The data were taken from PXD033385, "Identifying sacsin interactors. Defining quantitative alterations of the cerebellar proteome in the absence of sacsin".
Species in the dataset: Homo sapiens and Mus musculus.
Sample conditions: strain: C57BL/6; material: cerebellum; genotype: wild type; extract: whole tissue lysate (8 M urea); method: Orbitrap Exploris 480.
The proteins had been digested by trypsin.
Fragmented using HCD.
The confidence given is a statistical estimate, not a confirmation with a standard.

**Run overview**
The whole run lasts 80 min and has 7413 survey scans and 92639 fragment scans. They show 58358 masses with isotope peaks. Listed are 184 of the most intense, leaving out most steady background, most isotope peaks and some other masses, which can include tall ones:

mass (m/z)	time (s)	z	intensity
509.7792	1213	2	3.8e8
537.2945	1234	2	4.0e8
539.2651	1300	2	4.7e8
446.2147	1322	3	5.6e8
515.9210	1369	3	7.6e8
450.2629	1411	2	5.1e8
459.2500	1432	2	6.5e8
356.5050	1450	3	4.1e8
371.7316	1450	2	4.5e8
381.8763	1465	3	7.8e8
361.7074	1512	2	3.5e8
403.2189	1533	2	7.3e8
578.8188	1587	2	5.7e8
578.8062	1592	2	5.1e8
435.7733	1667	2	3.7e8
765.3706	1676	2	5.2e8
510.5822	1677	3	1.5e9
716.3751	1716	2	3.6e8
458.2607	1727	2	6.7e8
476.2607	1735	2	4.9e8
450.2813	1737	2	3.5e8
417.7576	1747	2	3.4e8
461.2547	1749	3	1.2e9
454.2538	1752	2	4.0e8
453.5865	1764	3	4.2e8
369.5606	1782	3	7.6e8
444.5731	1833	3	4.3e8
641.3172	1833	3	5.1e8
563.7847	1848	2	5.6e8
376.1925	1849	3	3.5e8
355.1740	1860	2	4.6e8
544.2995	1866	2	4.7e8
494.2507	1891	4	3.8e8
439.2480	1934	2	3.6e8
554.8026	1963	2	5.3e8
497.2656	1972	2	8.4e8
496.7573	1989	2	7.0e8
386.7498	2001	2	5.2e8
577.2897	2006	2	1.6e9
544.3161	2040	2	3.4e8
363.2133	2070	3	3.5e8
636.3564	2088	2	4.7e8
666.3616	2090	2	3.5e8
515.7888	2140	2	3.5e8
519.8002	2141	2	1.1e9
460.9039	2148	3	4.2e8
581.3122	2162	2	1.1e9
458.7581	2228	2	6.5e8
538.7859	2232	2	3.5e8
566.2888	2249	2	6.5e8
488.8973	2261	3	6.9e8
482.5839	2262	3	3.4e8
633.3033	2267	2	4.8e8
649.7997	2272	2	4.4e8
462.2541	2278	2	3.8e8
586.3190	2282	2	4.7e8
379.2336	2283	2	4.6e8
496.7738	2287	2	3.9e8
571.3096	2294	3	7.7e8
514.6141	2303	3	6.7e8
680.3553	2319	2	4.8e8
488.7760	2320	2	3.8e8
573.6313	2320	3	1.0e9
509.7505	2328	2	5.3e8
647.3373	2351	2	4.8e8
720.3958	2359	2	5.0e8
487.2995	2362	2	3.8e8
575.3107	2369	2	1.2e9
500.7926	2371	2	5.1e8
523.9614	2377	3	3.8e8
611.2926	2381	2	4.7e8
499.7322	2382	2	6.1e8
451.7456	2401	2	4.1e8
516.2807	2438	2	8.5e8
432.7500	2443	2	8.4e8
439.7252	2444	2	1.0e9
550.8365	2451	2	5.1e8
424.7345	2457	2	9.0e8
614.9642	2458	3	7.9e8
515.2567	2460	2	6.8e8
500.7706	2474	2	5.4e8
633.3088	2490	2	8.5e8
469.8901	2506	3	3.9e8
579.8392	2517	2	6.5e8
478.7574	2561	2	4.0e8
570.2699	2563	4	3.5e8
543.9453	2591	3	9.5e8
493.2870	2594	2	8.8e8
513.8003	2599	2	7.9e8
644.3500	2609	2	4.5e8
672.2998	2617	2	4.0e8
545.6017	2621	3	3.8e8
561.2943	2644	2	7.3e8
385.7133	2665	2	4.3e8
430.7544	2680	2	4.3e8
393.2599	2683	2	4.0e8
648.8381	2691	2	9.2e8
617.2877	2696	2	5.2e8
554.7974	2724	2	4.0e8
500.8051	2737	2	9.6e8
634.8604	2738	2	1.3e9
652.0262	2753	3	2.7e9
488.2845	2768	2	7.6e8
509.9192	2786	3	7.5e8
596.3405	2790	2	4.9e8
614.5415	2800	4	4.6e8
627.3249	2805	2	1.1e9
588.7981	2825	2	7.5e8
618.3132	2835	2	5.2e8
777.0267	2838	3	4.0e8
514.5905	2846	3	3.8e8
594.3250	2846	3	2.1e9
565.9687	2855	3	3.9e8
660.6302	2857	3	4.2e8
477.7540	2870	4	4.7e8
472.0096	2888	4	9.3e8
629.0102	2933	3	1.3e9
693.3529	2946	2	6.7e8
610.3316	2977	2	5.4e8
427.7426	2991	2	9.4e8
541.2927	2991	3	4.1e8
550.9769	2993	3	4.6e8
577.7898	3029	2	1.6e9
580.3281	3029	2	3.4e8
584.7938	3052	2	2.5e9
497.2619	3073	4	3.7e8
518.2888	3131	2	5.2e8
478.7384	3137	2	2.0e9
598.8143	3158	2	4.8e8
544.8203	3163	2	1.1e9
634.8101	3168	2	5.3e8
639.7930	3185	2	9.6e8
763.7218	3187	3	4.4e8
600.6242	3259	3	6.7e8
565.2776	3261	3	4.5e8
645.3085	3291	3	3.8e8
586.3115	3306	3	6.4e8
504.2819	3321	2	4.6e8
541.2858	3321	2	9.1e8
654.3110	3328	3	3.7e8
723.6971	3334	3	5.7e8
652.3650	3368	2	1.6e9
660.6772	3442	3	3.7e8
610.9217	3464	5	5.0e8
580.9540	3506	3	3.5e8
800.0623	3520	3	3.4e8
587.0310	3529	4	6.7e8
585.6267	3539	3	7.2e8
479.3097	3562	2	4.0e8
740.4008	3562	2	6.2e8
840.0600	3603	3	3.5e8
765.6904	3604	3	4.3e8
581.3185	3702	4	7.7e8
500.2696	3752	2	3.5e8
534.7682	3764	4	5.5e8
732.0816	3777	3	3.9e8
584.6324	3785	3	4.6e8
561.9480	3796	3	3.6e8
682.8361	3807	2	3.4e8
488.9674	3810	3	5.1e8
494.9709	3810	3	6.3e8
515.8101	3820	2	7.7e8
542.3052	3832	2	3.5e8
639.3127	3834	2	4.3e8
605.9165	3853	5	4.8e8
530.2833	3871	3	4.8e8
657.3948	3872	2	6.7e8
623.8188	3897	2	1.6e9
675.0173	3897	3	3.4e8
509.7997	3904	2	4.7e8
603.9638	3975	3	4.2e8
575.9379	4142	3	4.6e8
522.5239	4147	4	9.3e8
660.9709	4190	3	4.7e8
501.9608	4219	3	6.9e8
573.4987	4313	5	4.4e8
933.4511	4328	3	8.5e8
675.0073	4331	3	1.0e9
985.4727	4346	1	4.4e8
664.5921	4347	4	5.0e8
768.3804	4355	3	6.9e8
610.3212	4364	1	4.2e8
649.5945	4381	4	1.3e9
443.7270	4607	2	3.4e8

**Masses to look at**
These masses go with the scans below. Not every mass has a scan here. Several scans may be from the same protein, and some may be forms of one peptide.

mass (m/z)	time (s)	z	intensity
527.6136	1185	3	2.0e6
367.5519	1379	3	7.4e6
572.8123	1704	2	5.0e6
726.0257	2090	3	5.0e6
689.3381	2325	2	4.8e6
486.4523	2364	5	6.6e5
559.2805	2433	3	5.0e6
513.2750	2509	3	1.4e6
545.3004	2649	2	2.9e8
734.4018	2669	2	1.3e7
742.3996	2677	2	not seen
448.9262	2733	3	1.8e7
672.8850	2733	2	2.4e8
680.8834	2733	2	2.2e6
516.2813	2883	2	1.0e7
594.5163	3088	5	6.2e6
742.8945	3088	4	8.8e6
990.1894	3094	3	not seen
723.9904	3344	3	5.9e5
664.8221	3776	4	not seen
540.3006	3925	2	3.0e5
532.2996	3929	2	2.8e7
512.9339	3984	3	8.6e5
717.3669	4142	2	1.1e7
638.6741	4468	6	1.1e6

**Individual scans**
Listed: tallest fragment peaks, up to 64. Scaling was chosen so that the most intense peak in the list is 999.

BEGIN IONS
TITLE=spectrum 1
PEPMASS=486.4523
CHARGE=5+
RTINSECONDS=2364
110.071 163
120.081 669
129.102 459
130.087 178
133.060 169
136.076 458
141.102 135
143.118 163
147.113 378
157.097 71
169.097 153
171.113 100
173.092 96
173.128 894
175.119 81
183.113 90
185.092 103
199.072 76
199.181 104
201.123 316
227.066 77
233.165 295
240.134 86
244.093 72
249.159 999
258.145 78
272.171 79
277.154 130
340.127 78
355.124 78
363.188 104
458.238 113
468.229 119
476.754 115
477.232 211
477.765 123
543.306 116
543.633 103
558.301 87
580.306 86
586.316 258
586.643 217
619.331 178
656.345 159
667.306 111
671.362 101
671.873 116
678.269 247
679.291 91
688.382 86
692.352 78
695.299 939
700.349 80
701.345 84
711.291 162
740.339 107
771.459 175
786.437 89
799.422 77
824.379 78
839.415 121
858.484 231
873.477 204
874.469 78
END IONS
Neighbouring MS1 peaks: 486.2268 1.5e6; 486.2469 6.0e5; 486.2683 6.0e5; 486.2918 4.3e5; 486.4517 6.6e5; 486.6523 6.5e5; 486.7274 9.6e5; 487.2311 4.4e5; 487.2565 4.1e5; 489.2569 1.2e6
Explained peaks:
mz,ion
147.113,y1+ +K
543.306,y14+++
586.316,y15+++ +E
619.331,y16+++ +V
700.349,y18+++ +DQ
201.123,b2+ +SL
129.102,y1-H2O+
130.087,y1-NH3+
258.145,y2-H2O+
183.113,b2-H2O+
173.128,a2+
Ranked matches:
1) SLEDQVETLRAAKEEAERPEK - probable
From: Glucosidase 2 subunit beta (Prkcsh, O08795)

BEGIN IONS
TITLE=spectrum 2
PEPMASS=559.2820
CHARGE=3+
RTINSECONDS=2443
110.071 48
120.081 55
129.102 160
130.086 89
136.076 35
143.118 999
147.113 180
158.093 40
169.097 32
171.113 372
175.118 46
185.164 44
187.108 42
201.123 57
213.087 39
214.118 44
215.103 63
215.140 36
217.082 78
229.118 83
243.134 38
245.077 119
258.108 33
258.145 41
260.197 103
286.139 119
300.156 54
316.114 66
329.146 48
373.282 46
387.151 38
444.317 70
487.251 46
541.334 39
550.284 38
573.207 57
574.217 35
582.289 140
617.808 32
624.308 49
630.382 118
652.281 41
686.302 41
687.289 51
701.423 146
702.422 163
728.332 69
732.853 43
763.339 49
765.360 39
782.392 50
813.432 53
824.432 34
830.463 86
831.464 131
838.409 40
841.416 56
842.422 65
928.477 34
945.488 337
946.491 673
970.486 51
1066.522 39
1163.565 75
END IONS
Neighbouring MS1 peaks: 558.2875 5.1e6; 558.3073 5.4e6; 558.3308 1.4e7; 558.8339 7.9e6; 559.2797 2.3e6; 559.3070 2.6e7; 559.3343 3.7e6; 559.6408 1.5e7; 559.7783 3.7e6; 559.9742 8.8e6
Explained peaks:
mz,ion
147.113,y1+ +K
487.251,y5+
624.308,y6+ +H
838.409,y8+ +DV
1066.522,y10+ +DI
1163.565,y11+ +P
582.289,y11++
617.808,y12++ +A
229.118,b2+ +LD
765.360,b15++
129.102,y1-H2O+
130.086,y1-NH3+
187.108,y2-NH3+
728.332,b14-NH3++
201.123,a2+
110.071,immonium H
Ranked matches:
1) LDVNAPDIDVHGPEGK - confident
From: AHNAK nucleoprotein (Ahnak, E9Q616)
Likely also present: AVDEAADALLK, charge 2, m/z 558.30; its peaks: b2+ 171.113, y2+ 260.197, b3+ 286.139, y3+ 373.282, y4+ 444.317, y6+ 630.382, y7+ 701.423, y8+ 830.463, y9+ 945.488

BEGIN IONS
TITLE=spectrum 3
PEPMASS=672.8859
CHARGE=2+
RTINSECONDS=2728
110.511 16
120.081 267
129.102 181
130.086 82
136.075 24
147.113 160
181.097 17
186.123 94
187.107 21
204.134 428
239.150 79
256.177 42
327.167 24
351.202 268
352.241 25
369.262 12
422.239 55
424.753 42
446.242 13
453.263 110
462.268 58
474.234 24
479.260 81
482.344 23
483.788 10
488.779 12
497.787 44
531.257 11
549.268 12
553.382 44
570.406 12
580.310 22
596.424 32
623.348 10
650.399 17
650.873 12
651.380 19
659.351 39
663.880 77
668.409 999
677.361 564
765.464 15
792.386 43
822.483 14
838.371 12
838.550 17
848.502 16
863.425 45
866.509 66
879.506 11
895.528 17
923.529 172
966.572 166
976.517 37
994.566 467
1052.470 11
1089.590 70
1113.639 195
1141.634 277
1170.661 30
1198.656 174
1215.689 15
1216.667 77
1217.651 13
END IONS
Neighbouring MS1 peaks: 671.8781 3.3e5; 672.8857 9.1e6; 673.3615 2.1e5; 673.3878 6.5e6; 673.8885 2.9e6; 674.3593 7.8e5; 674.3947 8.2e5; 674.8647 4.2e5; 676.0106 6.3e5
Explained peaks:
mz,ion
147.113,y1+ +K
204.134,y2+ +G
351.202,y3+ +F
422.239,y4+ +A
479.260,y5+ +G
580.310,y6+ +T
677.361,y7+ +P
792.386,y8+ +D
863.425,y9+ +A
976.517,y10+ +L
1089.590,y11+ +L
623.348,y12++ +R
256.177,b2+ +VR
369.262,b3+ +L
482.344,b4+ +L
553.382,b5+ +A
668.409,b6+ +D
765.464,b7+ +P
866.509,b8+ +T
923.529,b9+ +G
462.268,b9++
994.566,b10+ +A
497.787,b10++
1141.634,b11+ +F
1198.656,b12+ +G
129.102,y1-H2O+
130.086,y1-NH3+
186.123,y2-H2O+
187.107,y2-NH3+
659.351,y7-H2O+
239.150,b2-NH3+
650.399,b6-H2O+
651.380,b6-NH3+
848.502,b8-H2O+
424.753,b8-H2O++
453.263,b9-H2O++
488.779,b10-H2O++
966.572,a10+
1113.639,a11+
1170.661,a12+
663.880,precursor-H2O++
327.167,internal PTGA
474.234,internal PTGAF
531.257,internal PTGAFG
120.081,immonium F
Ranked matches:
1) VRLLADPTGAFGK - confident
From: Peroxiredoxin-5, mitochondrial (Prdx5, P99029)

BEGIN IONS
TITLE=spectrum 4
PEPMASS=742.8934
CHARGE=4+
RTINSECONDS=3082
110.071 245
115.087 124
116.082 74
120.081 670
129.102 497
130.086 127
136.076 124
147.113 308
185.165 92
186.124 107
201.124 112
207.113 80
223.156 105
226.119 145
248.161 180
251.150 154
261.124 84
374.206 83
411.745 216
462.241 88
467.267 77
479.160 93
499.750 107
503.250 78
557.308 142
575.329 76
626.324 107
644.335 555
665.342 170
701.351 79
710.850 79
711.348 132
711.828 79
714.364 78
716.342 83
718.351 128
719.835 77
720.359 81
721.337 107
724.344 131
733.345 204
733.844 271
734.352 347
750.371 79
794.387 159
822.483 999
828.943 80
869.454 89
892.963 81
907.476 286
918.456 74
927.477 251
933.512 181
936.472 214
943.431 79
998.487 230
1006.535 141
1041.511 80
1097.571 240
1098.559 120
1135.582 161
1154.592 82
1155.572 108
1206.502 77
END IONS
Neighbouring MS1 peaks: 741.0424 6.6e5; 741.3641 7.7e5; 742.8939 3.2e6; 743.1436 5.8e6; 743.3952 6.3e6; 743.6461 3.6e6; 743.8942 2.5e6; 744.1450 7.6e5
Explained peaks:
mz,ion
147.113,y1+ +K
248.161,y2+ +T
822.483,y7+
411.745,y7++
557.308,b5+
644.335,b6+ +S
869.454,b8+ +PQ
998.487,b9+ +E
499.750,b9++
1097.571,b10+ +V
1154.592,b11+ +G
892.963,b16++
936.472,b17++ +S
129.102,y1-H2O+
130.086,y1-NH3+
933.512,y8-NH3+
467.267,y8-NH3++
626.324,b6-H2O+
927.477,b17-H2O++
186.124,internal GK
201.124,internal LS
223.156,internal LH-CO
226.119,internal PQ
251.150,internal LH
261.124,internal PY
374.206,internal PYL
503.250,internal PYLE
575.329,internal PNLHI
110.071,immonium H
120.081,immonium F
136.076,immonium Y
Ranked matches:
1) ERLSASPQEVGKPYLESFQPNLHITK - probable
From: Reticulon-4 (Rtn4, Q99P72)

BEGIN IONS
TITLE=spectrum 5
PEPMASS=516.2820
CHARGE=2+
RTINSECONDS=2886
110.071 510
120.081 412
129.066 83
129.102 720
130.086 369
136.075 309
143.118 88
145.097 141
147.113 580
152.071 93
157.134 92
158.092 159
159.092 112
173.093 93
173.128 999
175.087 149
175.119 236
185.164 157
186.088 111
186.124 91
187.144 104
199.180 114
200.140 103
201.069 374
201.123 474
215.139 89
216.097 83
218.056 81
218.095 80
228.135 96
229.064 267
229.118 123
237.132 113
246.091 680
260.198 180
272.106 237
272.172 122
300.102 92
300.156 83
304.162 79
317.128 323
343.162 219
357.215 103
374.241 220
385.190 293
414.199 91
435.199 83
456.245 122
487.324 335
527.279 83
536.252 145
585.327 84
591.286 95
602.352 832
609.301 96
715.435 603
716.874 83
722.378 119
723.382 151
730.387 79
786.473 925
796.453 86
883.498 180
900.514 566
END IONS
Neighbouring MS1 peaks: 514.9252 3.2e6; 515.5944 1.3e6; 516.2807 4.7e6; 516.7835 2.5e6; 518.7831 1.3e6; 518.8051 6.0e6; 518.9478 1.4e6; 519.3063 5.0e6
Explained peaks:
mz,ion
147.113,y1+ +K
260.198,y2+ +L
374.241,y3+ +N
487.324,y4+ +L
602.352,y5+ +D
715.435,y6+ +L
786.473,y7+ +A
900.514,y8+ +N
246.091,b2+ +MN
317.128,b3+ +A
129.102,y1-H2O+
130.086,y1-NH3+
357.215,y3-NH3+
585.327,y5-NH3+
229.064,b2-NH3+
300.102,b3-NH3+
218.095,a2+
158.092,internal NA-CO
186.088,internal NA
200.140,internal LN-CO
201.123,internal LD-CO
228.135,internal LN
229.118,internal LD
300.156,internal ALD
343.162,internal DLN
414.199,internal NALD
456.245,internal LDLN
Ranked matches:
1) MNALDLNLK - confident
From: Heme oxygenase 2 (Hmox2, O70252)

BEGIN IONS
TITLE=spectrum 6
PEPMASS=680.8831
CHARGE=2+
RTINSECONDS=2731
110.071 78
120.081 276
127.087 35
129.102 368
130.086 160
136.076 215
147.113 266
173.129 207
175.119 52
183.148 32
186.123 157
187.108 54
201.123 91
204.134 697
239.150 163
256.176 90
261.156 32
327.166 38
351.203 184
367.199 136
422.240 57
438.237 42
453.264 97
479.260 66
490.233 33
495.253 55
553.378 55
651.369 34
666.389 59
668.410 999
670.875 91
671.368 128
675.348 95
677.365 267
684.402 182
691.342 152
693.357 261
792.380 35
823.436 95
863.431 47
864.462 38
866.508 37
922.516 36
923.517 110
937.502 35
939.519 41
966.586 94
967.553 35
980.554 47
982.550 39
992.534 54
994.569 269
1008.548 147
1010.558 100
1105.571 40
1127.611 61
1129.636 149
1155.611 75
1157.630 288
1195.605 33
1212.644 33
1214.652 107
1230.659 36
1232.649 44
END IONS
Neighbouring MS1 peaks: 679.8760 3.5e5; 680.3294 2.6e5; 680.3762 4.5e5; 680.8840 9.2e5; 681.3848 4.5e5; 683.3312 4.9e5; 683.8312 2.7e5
Compared with scan 3, the neutral mass is about 15.99 Da heavier. Shared peaks include scan 3's b2+, b5+, b6+, y1+, y2+, y3+, y4+ and y5+. Shifted by that mass: scan 3's b9+ to 939.519, b10+ to 1010.558, b11+ to 1157.630, b12+ to 1214.652, y7+ to 693.357.
Explained peaks:
mz,ion
147.113,y1+ +K
204.134,y2+ +G
351.203,y3+ +F
422.240,y4+ +A
479.260,y5+ +G
693.357,y7+ +P[Oxidation]T
256.176,b2+ +VR
553.378,b5+ +LLA
668.410,b6+ +D
939.519,b9+ +P[Oxidation]TG
1010.558,b10+ +A
1157.630,b11+ +F
1214.652,b12+ +G
129.102,y1-H2O+
130.086,y1-NH3+
186.123,y2-H2O+
187.108,y2-NH3+
675.348,y7-H2O+
239.150,b2-NH3+
1129.636,a11+
490.233,internal P[Oxidation]TGAF
120.081,immonium F
Ranked matches:
1) VRLLADP[Oxidation]TGAFGK - possible
From: Peroxiredoxin-5, mitochondrial (Prdx5, P99029), if the peptide is right

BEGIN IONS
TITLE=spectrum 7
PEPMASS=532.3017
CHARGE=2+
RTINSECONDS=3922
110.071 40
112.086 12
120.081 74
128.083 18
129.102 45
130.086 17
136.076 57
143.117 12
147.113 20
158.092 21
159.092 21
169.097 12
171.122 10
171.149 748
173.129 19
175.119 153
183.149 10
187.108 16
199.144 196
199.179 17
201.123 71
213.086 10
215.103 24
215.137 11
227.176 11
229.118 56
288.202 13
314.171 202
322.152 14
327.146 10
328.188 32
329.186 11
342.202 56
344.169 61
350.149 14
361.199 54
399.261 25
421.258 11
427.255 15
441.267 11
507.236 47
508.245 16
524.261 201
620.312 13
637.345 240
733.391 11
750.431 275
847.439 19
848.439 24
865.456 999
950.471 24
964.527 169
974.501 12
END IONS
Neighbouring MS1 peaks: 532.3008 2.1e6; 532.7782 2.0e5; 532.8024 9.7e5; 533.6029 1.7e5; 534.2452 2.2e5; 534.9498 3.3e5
Explained peaks:
mz,ion
175.119,y1+ +R
361.199,y2+ +W
524.261,y3+ +Y
637.345,y4+ +L
750.431,y5+ +L
865.456,y6+ +D
964.527,y7+ +V
199.144,b2+ +VV
314.171,b3+ +D
427.255,b4+ +L
158.092,y1-NH3+
344.169,y2-NH3+
507.236,y3-NH3+
847.439,y6-H2O+
171.149,a2+
399.261,a4+
187.108,internal VD-CO
199.179,internal LL-CO
201.123,internal DL-CO
215.103,internal VD
227.176,internal LL
229.118,internal DL
328.188,internal VDL
342.202,internal DLL
350.149,internal YW
441.267,internal VDLL
112.086,immonium R-NH3
136.076,immonium Y
159.092,immonium W
Ranked matches:
1) VVDLLYWR - confident
From: Reticulon-4 (Rtn4, Q99P72)

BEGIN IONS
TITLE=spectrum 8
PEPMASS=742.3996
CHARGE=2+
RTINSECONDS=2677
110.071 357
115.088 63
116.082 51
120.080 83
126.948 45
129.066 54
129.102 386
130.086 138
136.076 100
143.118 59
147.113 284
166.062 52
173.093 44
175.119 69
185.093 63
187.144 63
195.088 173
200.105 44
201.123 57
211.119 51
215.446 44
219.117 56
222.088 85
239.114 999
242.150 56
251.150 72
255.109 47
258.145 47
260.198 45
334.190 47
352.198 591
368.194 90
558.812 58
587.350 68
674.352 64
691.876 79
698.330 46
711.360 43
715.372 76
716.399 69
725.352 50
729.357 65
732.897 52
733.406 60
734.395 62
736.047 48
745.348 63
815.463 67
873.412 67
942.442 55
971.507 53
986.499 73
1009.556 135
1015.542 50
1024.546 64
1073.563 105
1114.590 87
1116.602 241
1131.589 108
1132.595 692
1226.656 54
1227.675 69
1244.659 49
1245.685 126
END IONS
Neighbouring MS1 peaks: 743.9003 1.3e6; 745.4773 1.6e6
Explained peaks:
mz,ion
147.113,y1+ +K
260.198,y2+ +L
587.350,y6+
716.399,y7+ +E
815.463,y8+ +V
1132.595,y11+ +P[Oxidation]GF
1245.685,y12+ +L
691.876,y13++ +H
239.114,b2+ +TH
352.198,b3+ +L
129.102,y1-H2O+
130.086,y1-NH3+
1114.590,y11-H2O+
1227.675,y12-H2O+
334.190,b3-H2O+
211.119,a2+
129.066,internal AG
200.105,internal QA
242.150,internal GAL
251.150,internal HL
110.071,immonium H
120.080,immonium F
Ranked matches:
1) THLP[Oxidation]GFVEQAGALK - likely
From: Peroxiredoxin-5, mitochondrial (Prdx5, P99029), if the peptide is right

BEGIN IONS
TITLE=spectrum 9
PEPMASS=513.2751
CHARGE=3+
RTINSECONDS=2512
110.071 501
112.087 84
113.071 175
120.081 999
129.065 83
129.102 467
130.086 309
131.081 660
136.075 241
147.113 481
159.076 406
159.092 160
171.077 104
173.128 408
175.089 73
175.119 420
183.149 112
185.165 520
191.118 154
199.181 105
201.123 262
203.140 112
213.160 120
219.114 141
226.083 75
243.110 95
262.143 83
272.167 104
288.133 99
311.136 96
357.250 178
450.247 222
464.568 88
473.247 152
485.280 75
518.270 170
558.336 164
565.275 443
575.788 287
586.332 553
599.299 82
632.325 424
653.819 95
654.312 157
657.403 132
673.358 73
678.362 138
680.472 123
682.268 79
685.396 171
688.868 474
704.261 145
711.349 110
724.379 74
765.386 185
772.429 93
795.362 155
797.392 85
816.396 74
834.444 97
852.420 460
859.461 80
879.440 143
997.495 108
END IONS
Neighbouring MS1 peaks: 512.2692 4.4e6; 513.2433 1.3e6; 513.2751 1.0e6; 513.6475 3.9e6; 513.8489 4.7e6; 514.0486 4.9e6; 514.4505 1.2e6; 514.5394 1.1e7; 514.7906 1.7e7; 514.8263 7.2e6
Explained peaks:
mz,ion
175.119,y1+ +R
450.247,y3+ +FQ
565.275,y4+ +D
678.362,y5+ +L
765.386,y6+ +S
852.420,y7+ +S
473.247,b4+
586.332,b5+ +I
685.396,b6+ +V
772.429,b7+ +S
859.461,b8+ +S
558.336,a5+
657.403,a6+
112.087,immonium R-NH3
120.081,immonium F
Ranked matches:
1) QRTSIVSSLDFQR with an M+1 precursor - confident
From: Ankyrin repeat and sterile alpha motif domain-containing protein 1B (Anks1b, Q8BIZ1)

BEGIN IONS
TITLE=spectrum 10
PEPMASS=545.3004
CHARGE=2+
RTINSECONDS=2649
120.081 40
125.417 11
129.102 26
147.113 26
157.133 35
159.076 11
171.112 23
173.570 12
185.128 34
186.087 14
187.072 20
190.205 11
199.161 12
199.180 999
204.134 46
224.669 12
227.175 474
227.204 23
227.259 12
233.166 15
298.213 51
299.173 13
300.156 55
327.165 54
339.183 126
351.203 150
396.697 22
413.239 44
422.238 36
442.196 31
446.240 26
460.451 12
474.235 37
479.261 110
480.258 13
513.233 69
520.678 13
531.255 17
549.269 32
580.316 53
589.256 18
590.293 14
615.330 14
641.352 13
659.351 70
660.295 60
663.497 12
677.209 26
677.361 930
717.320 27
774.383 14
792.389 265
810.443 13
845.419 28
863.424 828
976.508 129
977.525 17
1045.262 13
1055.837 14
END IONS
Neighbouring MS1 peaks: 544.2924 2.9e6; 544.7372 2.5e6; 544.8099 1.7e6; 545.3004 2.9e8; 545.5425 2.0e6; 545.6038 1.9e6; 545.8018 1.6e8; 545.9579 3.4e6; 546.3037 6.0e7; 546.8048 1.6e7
Against scan 3, the neutral mass is about 255.17 Da lighter. The peaks in common include scan 3's y2+, y3+, y4+, y5+, y7+, y8+, y9+ and y10+. Moved by the same mass: scan 3's b4+ to 227.175 (b2+ here), b5+ to 298.213 (b3+ here), b6+ to 413.239 (b4+ here).
Explained peaks:
mz,ion
147.113,y1+ +K
204.134,y2+ +G
351.203,y3+ +F
422.238,y4+ +A
479.261,y5+ +G
677.361,y7+ +PT
339.183,y7++
792.389,y8+ +D
396.697,y8++
863.424,y9+ +A
976.508,y10+ +L
227.175,b2+ +LL
298.213,b3+ +A
413.239,b4+ +D
129.102,y1-H2O+
659.351,y7-H2O+
774.383,y8-H2O+
845.419,y9-H2O+
199.180,a2+
157.133,internal LA-CO
159.076,internal TG
185.128,internal LA
187.072,internal AD
300.156,internal LAD
327.165,internal PTGA
474.235,internal PTGAF
531.255,internal PTGAFG
120.081,immonium F
Ranked matches:
1) LLADPTGAFGK - confident
From: Peroxiredoxin-5, mitochondrial (Prdx5, P99029)

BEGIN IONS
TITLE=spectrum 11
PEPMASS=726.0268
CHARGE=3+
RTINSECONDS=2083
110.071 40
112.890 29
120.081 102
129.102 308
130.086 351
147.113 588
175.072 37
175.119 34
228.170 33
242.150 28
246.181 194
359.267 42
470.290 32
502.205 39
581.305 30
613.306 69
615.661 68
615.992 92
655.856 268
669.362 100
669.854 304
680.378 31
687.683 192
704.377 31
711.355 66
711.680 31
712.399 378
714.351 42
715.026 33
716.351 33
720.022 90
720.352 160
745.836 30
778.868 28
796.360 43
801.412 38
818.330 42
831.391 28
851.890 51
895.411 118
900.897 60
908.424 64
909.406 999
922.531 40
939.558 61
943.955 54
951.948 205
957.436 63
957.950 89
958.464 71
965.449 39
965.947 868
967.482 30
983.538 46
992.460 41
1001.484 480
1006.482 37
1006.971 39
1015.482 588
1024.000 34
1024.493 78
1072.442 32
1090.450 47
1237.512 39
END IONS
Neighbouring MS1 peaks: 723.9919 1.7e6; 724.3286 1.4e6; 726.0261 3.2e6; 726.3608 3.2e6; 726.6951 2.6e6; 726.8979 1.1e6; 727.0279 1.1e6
Explained peaks:
mz,ion
147.113,y1+ +K
246.181,y2+ +V
359.267,y3+ +L
939.558,y8+
470.290,y8++
801.412,y14++
615.661,y16+++ +SR
687.683,y18+++ +SE
818.330,b7+
502.205,b9++ +NA
1090.450,b10+ +S
1237.512,b11+ +F
745.836,b13++ +PR
796.360,b14++ +T
909.406,b16++ +PE
965.947,b17++ +L
1015.482,b18++ +V
129.102,y1-H2O+
130.086,y1-NH3+
228.170,y2-H2O+
922.531,y8-NH3+
1072.442,b10-H2O+
900.897,b16-NH3++
957.436,b17-NH3++
1006.482,b18-H2O++
1006.971,b18-NH3++
175.072,a2+
720.022,precursor-H2O+++
720.352,precursor-NH3+++
581.305,internal PRTPE
120.081,immonium F
615.992,y16+++ isotope
Ranked matches:
1) DSESRNENASFPRTPELVK - confident
From: Reticulon-4 (Rtn4, Q99P72)

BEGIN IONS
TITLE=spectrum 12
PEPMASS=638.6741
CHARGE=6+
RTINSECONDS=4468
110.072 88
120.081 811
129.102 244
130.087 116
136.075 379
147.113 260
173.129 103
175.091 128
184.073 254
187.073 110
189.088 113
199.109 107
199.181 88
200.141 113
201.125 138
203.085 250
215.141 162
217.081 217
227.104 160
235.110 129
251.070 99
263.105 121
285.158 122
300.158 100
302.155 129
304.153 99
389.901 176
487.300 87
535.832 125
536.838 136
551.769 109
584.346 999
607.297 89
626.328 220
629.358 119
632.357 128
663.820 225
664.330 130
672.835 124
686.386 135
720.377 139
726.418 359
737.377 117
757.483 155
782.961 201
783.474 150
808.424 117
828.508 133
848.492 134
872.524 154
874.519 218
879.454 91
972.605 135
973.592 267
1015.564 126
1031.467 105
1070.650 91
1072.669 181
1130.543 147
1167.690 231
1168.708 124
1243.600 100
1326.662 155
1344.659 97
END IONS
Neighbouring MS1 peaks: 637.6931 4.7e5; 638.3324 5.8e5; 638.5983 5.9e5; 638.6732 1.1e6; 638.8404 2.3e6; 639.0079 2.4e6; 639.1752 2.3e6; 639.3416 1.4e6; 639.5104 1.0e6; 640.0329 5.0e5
Explained peaks:
mz,ion
147.113,y1+ +K
757.483,y7+
828.508,y8+ +A
1070.650,y10+ +EL
1167.690,y11+ +P
584.346,y11++
389.901,y11+++
726.418,y14++ +GNL
782.961,y15++ +L
848.492,y16++ +M
217.081,b2+ +SE
1243.600,b11+
1344.659,b12+ +T
672.835,b12++
129.102,y1-H2O+
130.087,y1-NH3+
663.820,b12-H2O++
189.088,a2+
187.073,internal GE
199.109,internal PE-CO
200.141,internal AK
215.141,internal IT
227.104,internal PE
235.110,internal AY
263.105,internal DF
285.158,internal LGN
300.158,internal LGE
302.155,internal MLG
110.072,immonium H
120.081,immonium F
136.075,immonium Y
Ranked matches:
1) SELNAYSHEVITILGEIDFMLGNLPELASARPAKK - probable
From: Aldehyde dehydrogenase family 3 member A2 (Aldh3a2, P47740)

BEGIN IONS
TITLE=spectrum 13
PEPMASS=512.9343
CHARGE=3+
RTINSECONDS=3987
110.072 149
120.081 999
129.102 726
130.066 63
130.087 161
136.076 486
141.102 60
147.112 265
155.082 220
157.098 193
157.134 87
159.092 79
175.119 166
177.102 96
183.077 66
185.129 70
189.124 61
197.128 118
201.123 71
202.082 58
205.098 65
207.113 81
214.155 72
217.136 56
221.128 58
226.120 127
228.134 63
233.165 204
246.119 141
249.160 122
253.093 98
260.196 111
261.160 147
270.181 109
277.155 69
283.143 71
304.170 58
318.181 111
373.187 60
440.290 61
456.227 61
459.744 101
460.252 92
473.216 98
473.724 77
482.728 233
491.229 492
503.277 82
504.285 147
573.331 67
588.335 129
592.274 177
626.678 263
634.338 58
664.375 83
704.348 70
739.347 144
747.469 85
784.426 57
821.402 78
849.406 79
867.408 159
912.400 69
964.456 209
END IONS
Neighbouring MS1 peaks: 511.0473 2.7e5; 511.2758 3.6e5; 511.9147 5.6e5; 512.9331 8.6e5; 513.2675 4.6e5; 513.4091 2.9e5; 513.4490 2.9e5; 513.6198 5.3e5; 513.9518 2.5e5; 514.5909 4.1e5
Explained peaks:
mz,ion
147.112,y1+ +K
491.229,y5+
246.119,y5++
592.274,y6+ +T
739.347,y7+ +F
867.408,y9+ +GA
964.456,y10+ +P
482.728,y10++
157.098,b2+ +GV
270.181,b3+ +L
573.331,b6+ +FGV
130.087,y1-NH3+
473.216,y5-H2O+
849.406,y9-H2O+
473.724,y10-H2O++
129.102,a2+
155.082,internal PG
177.102,internal FG-CO
197.128,internal VP
205.098,internal FG
226.120,internal PGA
233.165,internal LF-CO
261.160,internal LF
318.181,internal LFG
373.187,internal PGAF
120.081,immonium F
Ranked matches:
1) GVLFGVPGAFTPGCSK - confident
From: Peroxiredoxin-5, mitochondrial (Prdx5, P99029)

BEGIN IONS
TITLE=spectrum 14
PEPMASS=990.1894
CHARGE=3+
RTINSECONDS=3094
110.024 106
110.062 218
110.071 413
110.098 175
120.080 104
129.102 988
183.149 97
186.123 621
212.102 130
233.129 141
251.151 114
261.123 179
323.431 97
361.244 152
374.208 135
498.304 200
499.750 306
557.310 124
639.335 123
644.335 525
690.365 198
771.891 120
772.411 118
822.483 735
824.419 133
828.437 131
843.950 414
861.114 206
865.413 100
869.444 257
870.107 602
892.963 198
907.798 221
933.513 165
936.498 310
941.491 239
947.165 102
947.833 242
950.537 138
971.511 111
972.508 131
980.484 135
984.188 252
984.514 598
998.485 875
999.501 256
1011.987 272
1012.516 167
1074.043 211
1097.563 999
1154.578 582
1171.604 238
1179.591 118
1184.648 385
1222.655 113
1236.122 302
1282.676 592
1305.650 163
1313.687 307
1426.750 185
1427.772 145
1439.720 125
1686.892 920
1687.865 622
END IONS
The same neutral mass as scan 4, at another charge and at about the same time. Recurring here: that scan's b6+, b8+, b9+, b9++, b10+, b11+, b16++ and y7+.
Explained peaks:
mz,ion
361.244,y3+ +ITK
498.304,y4+ +H
822.483,y7+ +PNL
950.537,y8+ +Q
1184.648,y10+ +SF
1313.687,y11+ +E
1426.750,y12+ +L
1686.892,y14+ +PY
843.950,y14++
936.498,y16++ +GK
557.310,b5+
644.335,b6+ +S
869.444,b8+ +PQ
998.485,b9+ +E
499.750,b9++
1097.563,b10+ +V
1154.578,b11+ +G
1282.676,b12+ +K
690.365,b13++ +P
771.891,b14++ +Y
828.437,b15++ +L
892.963,b16++ +E
1074.043,b19++ +SFQ
1179.591,b21++ +PN
1236.122,b22++ +L
129.102,y1-H2O+
933.513,y8-NH3+
980.484,b9-H2O+
984.188,precursor-H2O+++
984.514,precursor-NH3+++
186.123,internal GK
212.102,internal PN
233.129,internal PY-CO
251.151,internal LH
261.123,internal PY
374.208,internal PYL
110.071,immonium H
120.080,immonium F
Ranked matches:
1) ERLSASPQEVGKPYLESFQPNLHITK - confident
From: Reticulon-4 (Rtn4, Q99P72)

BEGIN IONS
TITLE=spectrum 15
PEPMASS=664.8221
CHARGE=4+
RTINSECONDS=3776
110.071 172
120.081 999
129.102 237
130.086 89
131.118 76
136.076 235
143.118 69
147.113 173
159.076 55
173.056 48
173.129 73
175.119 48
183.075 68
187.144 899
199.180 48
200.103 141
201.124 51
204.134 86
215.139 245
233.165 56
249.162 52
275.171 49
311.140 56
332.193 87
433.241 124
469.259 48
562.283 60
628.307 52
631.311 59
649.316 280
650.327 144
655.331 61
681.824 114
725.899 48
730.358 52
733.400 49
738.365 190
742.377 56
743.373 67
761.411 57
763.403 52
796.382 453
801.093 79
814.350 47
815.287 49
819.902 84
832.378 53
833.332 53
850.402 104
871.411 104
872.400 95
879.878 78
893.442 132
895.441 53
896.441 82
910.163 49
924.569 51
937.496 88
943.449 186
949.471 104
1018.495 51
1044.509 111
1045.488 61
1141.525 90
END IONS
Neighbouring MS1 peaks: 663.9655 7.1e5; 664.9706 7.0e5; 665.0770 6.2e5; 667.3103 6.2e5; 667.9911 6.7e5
Explained peaks:
mz,ion
147.113,y1+ +K
850.402,y7+
949.471,y8+ +V
681.824,y11++ +FEH
738.365,y12++ +L
819.902,y13++ +Y
893.442,y14++ +F
871.411,b9+
1018.495,b10+ +F
129.102,y1-H2O+
130.086,y1-NH3+
1045.488,b19-NH3++
110.071,immonium H
120.081,immonium F
136.076,immonium Y
Ranked matches:
1) LPSTGEGTQFYLFEHVDNAQQFK - probable
From: Heme oxygenase 2 (Hmox2, O70252)

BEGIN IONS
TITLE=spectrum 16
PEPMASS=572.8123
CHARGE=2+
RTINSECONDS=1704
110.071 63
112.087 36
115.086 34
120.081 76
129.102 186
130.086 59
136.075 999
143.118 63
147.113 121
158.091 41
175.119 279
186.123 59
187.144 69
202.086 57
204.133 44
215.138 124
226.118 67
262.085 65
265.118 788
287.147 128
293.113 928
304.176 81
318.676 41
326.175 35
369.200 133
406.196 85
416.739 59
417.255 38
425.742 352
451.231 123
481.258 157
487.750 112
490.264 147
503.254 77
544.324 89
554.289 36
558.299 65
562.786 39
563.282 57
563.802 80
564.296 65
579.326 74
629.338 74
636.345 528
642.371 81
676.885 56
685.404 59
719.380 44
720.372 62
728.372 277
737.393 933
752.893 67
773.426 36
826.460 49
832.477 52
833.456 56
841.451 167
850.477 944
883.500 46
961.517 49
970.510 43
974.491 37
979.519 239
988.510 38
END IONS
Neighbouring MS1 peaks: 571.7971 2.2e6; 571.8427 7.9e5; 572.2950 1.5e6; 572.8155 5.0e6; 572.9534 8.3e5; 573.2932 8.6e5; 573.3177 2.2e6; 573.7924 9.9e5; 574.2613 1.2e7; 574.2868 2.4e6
Explained peaks:
mz,ion
175.119,y1+ +R
503.254,y5+
728.372,y7+ +PQ
841.451,y8+ +L
304.176,b2+ +FR
417.255,b3+ +L
642.371,b5+ +PQ
826.460,b7+ +PS
970.510,b9+ +SG
158.091,y1-NH3+
287.147,b2-NH3+
564.296,precursor-NH3++
112.087,immonium R-NH3
120.081,immonium F
Ranked matches:
1) FRLPQPSSGR - probable
From: NADH dehydrogenase (Ubiquinone) flavoprotein 3 (Ndufv3, Q91WP8)
Likely also present: YELTGKFER, charge 2, m/z 571.80; its peaks: b2+ 293.113, b3+ 406.196, y3+ 451.231, y4+ 579.326, y5+ 636.345, y6+ 737.393, y7+ 850.477, y8+ 979.519

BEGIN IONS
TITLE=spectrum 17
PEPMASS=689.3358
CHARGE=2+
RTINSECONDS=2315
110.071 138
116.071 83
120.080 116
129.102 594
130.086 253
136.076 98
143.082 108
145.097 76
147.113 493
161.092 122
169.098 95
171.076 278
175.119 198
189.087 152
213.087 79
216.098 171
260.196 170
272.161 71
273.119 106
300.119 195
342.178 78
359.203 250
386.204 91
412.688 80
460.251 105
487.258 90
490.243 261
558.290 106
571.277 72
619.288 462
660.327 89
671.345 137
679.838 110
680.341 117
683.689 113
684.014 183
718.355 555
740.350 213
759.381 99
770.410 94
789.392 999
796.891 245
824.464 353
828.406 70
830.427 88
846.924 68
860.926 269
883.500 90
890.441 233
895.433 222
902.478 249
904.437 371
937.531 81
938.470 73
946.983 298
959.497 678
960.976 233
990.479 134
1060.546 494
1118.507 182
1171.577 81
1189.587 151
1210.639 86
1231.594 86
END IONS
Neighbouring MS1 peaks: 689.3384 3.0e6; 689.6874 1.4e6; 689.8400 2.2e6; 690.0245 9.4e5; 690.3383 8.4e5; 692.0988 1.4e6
Explained peaks:
mz,ion
175.119,y1+ +R
359.203,y3+ +PS
490.243,y4+ +M
619.288,y5+ +E
718.355,y6+ +V
789.392,y7+ +A
902.478,y8+ +L
959.497,y9+ +G
1060.546,y10+ +T
1189.587,y11+ +E
189.087,b2+ +ST
759.381,b8+
342.178,y3-NH3+
1171.577,y11-H2O+
171.076,b2-H2O+
300.119,b3-H2O+
571.277,b6-H2O+
161.092,a2+
272.161,internal TGL
Ranked matches:
1) STETGLAVEMPSR - confident
From: Regulating synaptic membrane exocytosis protein 4 (Rims4, P60191)

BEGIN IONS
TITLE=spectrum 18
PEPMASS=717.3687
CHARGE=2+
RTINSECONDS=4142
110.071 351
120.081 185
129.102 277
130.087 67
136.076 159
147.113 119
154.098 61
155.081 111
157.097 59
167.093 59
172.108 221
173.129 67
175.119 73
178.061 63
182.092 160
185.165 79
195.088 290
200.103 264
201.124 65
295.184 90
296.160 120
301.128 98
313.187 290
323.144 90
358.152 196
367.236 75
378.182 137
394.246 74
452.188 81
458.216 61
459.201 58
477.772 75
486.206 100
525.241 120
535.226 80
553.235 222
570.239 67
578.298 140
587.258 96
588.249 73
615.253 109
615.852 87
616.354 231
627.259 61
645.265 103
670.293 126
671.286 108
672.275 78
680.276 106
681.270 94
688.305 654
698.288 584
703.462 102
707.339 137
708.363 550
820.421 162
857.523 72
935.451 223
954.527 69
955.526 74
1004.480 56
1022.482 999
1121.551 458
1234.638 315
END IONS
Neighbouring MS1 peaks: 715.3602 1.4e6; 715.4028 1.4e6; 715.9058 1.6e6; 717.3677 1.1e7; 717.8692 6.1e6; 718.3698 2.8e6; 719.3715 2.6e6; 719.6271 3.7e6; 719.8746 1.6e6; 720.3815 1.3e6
Explained peaks:
mz,ion
147.113,y1+ +K
378.182,y4+ +CGA
578.298,y6+ +SI
707.339,y7+ +E
820.421,y8+ +L
935.451,y9+ +D
1022.482,y10+ +S
1121.551,y11+ +V
1234.638,y12+ +L
200.103,b2+ +QA
313.187,b3+ +L
129.102,y1-H2O+
130.087,y1-NH3+
201.124,y2-NH3+
1004.480,y10-H2O+
182.092,b2-H2O+
296.160,b3-NH3+
394.246,b4-H2O+
172.108,a2+
708.363,precursor-H2O++
Ranked matches:
1) QALVSDLESICGAK - confident
From: Tripartite motif-containing protein 3 (Trim3, Q9R1R2)

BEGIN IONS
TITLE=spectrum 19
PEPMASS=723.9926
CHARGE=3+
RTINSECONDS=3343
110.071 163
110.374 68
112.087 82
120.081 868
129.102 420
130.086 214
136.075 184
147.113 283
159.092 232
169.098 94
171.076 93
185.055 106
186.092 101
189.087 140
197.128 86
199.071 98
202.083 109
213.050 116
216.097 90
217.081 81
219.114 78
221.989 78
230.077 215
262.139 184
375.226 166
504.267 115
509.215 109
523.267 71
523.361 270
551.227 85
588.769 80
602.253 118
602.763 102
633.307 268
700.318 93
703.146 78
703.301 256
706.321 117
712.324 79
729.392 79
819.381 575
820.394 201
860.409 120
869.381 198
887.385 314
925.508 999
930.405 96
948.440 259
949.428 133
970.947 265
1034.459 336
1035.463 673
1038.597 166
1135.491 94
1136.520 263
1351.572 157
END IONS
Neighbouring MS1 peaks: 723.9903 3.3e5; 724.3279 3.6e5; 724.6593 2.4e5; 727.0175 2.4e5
Explained peaks:
mz,ion
147.113,y1+ +K
262.139,y2+ +D
375.226,y3+ +I
504.267,y4+ +E
633.307,y5+ +E
819.381,y6+ +W
948.440,y7+ +E
1035.463,y8+ +S
1136.520,y9+ +T
970.947,y16++
230.077,b2+ +DN
602.253,b5+ +SER
703.301,b6+ +T
887.385,b8+ +PS
1034.459,b9+ +F
1135.491,b10+ +T
1351.572,b12+ +SE
129.102,y1-H2O+
130.086,y1-NH3+
930.405,y7-H2O+
213.050,b2-NH3+
869.381,b8-H2O+
509.215,b9-NH3++
602.763,b11-H2O++
202.083,a2+
171.076,internal TS-H2O
189.087,internal TS
199.071,internal SE-H2O
217.081,internal SE
112.087,immonium R-NH3
120.081,immonium F
159.092,immonium W
Ranked matches:
1) DNSERTPSFTSEWEEIDK - confident
From: Ankyrin repeat and sterile alpha motif domain-containing protein 1B (Anks1b, Q8BIZ1)

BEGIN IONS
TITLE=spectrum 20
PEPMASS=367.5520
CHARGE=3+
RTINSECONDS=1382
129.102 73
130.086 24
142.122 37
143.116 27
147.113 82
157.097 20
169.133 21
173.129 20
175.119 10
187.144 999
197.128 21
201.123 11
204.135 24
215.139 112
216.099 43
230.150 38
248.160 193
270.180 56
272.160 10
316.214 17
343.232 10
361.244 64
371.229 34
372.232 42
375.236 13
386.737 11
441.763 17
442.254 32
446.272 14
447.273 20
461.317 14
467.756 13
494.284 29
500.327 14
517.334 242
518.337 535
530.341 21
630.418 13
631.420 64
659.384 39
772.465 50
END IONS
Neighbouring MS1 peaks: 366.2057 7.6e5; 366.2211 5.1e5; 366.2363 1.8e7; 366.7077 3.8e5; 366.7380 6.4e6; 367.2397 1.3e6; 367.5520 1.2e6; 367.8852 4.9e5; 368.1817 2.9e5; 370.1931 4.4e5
Explained peaks:
mz,ion
147.113,y1+ +K
530.341,y4+ +NLR
659.384,y5+ +E
772.465,y6+ +L
386.737,y6++
494.284,y8++ +SQ
201.123,b2+ +LS
129.102,y1-H2O+
130.086,y1-NH3+
441.763,y7-H2O++
442.254,y7-NH3++
173.129,a2+
Ranked matches:
1) LSQLENLRK - probable
From: ATP synthase subunit s, mitochondrial (Dmac2l, Q9CRA7)

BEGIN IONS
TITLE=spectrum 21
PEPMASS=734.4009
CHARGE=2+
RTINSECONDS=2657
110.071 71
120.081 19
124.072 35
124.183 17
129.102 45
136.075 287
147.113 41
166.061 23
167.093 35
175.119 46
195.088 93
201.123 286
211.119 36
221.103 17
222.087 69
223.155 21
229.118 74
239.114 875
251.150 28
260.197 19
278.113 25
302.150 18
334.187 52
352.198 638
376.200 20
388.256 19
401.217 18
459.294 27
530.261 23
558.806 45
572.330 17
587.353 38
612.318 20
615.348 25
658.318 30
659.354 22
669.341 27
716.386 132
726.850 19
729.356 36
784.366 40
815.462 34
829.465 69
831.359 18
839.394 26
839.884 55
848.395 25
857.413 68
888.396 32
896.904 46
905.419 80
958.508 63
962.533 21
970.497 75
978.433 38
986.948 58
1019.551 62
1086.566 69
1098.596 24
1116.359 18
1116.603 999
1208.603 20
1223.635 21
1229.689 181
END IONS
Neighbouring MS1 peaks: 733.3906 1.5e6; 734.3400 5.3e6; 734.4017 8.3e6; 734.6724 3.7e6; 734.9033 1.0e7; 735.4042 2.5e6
Explained peaks:
mz,ion
147.113,y1+ +K
260.197,y2+ +L
388.256,y4+ +GA
459.294,y5+ +A
587.353,y6+ +Q
716.386,y7+ +E
815.462,y8+ +V
962.533,y9+ +F
1019.551,y10+ +G
1116.603,y11+ +P
558.806,y11++
1229.689,y12+ +L
615.348,y12++
239.114,b2+ +TH
352.198,b3+ +L
1208.603,b12+
129.102,y1-H2O+
1098.596,y11-H2O+
221.103,b2-H2O+
334.187,b3-H2O+
211.119,a2+
223.155,internal HL-CO
251.150,internal HL
302.150,internal PGF
401.217,internal PGFV
530.261,internal PGFVE
658.318,internal PGFVEQ
110.071,immonium H
120.081,immonium F
Ranked matches:
1) THLPGFVEQAGALK - confident
From: Peroxiredoxin-5, mitochondrial (Prdx5, P99029)
Likely also present: DLYNQDDNHQELGSFHIR, charge 3, m/z 734.34; its peaks: y1+ 175.119, b2+ 229.118, y4+ 572.330, y7+ 829.465, y8+ 958.508, y9+ 1086.566, y10+ 1223.635

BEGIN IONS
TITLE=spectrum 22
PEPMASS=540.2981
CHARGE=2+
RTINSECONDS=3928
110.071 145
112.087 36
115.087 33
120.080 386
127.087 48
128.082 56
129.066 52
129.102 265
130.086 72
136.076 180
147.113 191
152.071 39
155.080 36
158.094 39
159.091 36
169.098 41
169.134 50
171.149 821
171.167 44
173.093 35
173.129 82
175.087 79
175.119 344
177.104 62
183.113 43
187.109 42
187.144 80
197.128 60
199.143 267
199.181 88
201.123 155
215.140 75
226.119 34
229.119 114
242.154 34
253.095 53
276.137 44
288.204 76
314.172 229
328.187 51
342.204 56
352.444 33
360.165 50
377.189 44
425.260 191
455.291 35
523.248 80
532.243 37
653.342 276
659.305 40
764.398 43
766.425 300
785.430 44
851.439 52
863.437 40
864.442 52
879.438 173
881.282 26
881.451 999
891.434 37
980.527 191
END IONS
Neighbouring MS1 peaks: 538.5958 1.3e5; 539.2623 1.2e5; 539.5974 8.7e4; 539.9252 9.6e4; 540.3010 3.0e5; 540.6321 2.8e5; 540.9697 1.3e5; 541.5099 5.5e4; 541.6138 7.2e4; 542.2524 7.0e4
Against scan 7, this peptide measures about 15.99 Da heavier. Shared peaks include that scan's b2+, b3+ and y1+. Shifted by that mass: scan 7's y2+ to 377.189, y4+ to 653.342, y5+ to 766.425, y6+ to 881.451, y7+ to 980.527.
Explained peaks:
mz,ion
175.119,y1+ +R
377.189,y2+ +W[Oxidation]
653.342,y4+ +LY
766.425,y5+ +L
881.451,y6+ +D
980.527,y7+ +V
199.143,b2+ +VV
314.172,b3+ +D
158.094,y1-NH3+
360.165,y2-NH3+
863.437,y6-H2O+
171.149,a2+
201.123,internal DL-CO
229.119,internal DL
328.187,internal VDL
342.204,internal DLL
112.087,immonium R-NH3
136.076,immonium Y
159.091,immonium W
Ranked matches:
1) VVDLLYW[Oxidation]R - probable
From: Reticulon-4 (Rtn4, Q99P72)

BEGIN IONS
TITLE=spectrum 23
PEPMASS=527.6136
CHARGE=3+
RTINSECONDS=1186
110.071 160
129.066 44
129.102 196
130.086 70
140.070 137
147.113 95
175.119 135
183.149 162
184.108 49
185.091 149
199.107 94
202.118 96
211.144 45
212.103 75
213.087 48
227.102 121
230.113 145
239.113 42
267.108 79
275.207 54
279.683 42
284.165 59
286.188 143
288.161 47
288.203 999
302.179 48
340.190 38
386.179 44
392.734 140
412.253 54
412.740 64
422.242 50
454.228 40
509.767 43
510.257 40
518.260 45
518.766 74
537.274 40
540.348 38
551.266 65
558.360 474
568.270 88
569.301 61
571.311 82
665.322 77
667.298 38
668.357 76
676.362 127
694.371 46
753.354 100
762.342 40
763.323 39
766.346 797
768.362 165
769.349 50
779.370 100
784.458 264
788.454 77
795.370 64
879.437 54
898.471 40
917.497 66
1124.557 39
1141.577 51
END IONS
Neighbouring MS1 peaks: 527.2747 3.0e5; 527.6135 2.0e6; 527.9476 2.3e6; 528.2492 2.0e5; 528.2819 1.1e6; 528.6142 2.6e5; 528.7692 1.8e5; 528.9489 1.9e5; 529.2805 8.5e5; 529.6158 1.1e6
Explained peaks:
mz,ion
147.113,y1+ +K
275.207,y2+ +K
558.360,y5+ +PSV
279.683,y5++
784.458,y7+ +PE
392.734,y7++
1141.577,y10+ +ENN
676.362,y12++ +PI
230.113,b2+ +QT
569.301,b5+ +PIE
129.102,y1-H2O+
130.086,y1-NH3+
540.348,y5-H2O+
1124.557,y10-NH3+
212.103,b2-H2O+
213.087,b2-NH3+
422.242,b4-H2O+
665.322,b6-H2O+
779.370,b7-H2O+
202.118,a2+
412.253,internal PSVK
454.228,internal PIEN
510.257,internal PEPSV
568.270,internal PIENN
Ranked matches:
1) QTPIENNPEPSVKK - confident
From: Ankyrin repeat and sterile alpha motif domain-containing protein 1B (Anks1b, Q8BIZ1)

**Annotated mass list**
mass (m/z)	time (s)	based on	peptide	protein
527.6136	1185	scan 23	QTPIENNPEPSVKK	Anks1b
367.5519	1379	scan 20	LSQLENLRK	Dmac2l
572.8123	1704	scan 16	FRLPQPSSGR	Ndufv3
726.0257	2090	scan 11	DSESRNENASFPRTPELVK	Rtn4
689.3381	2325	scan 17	STETGLAVEMPSR	Rims4
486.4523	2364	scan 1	SLEDQVETLRAAKEEAERPEK	Prkcsh
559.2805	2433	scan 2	LDVNAPDIDVHGPEGK	Ahnak
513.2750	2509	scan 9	QRTSIVSSLDFQR with an M+1 precursor	Anks1b
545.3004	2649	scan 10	LLADPTGAFGK	Prdx5
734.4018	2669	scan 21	THLPGFVEQAGALK	Prdx5
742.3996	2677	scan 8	THLP[Oxidation]GFVEQAGALK (uncertain)	Prdx5, if the peptide is right
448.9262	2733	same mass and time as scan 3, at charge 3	VRLLADPTGAFGK	Prdx5
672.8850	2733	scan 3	VRLLADPTGAFGK	Prdx5
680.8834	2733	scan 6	VRLLADP[Oxidation]TGAFGK (uncertain)	Prdx5, if the peptide is right
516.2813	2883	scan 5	MNALDLNLK	Hmox2
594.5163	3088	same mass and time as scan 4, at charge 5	ERLSASPQEVGKPYLESFQPNLHITK	Rtn4
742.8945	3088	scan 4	ERLSASPQEVGKPYLESFQPNLHITK	Rtn4
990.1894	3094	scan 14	ERLSASPQEVGKPYLESFQPNLHITK	Rtn4
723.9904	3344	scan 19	DNSERTPSFTSEWEEIDK	Anks1b
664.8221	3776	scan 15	LPSTGEGTQFYLFEHVDNAQQFK	Hmox2
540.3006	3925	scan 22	VVDLLYW[Oxidation]R	Rtn4
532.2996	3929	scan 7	VVDLLYWR	Rtn4
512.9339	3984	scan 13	GVLFGVPGAFTPGCSK	Prdx5
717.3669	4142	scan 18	QALVSDLESICGAK	Trim3
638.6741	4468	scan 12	SELNAYSHEVITILGEIDFMLGNLPELASARPAKK	Aldh3a2

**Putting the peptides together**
- Scans 3, 10, 13 and 21: 4 peptides of Peroxiredoxin-5, mitochondrial (Prdx5, P99029). These scans cover residues 83-112 and 143-155 of its 210 residues. Scans 6 and 8 may belong here too.
- Scans 4, 7, 11, 14 and 22: 3 peptides of Reticulon-4 (Rtn4, Q99P72). These scans cover residues 417-435, 763-788 and 975-982 of its 1162 residues.
- Scans 5 and 15: 2 peptides of Heme oxygenase 2 (Hmox2, O70252). These scans cover residues 176-198 and 205-213 of its 315 residues.
- Scans 9, 19 and 23: 3 peptides of Ankyrin repeat and sterile alpha motif domain-containing protein 1B (Anks1b, Q8BIZ1). These scans cover residues 528-540, 650-663 and 767-784 of its 1259 residues.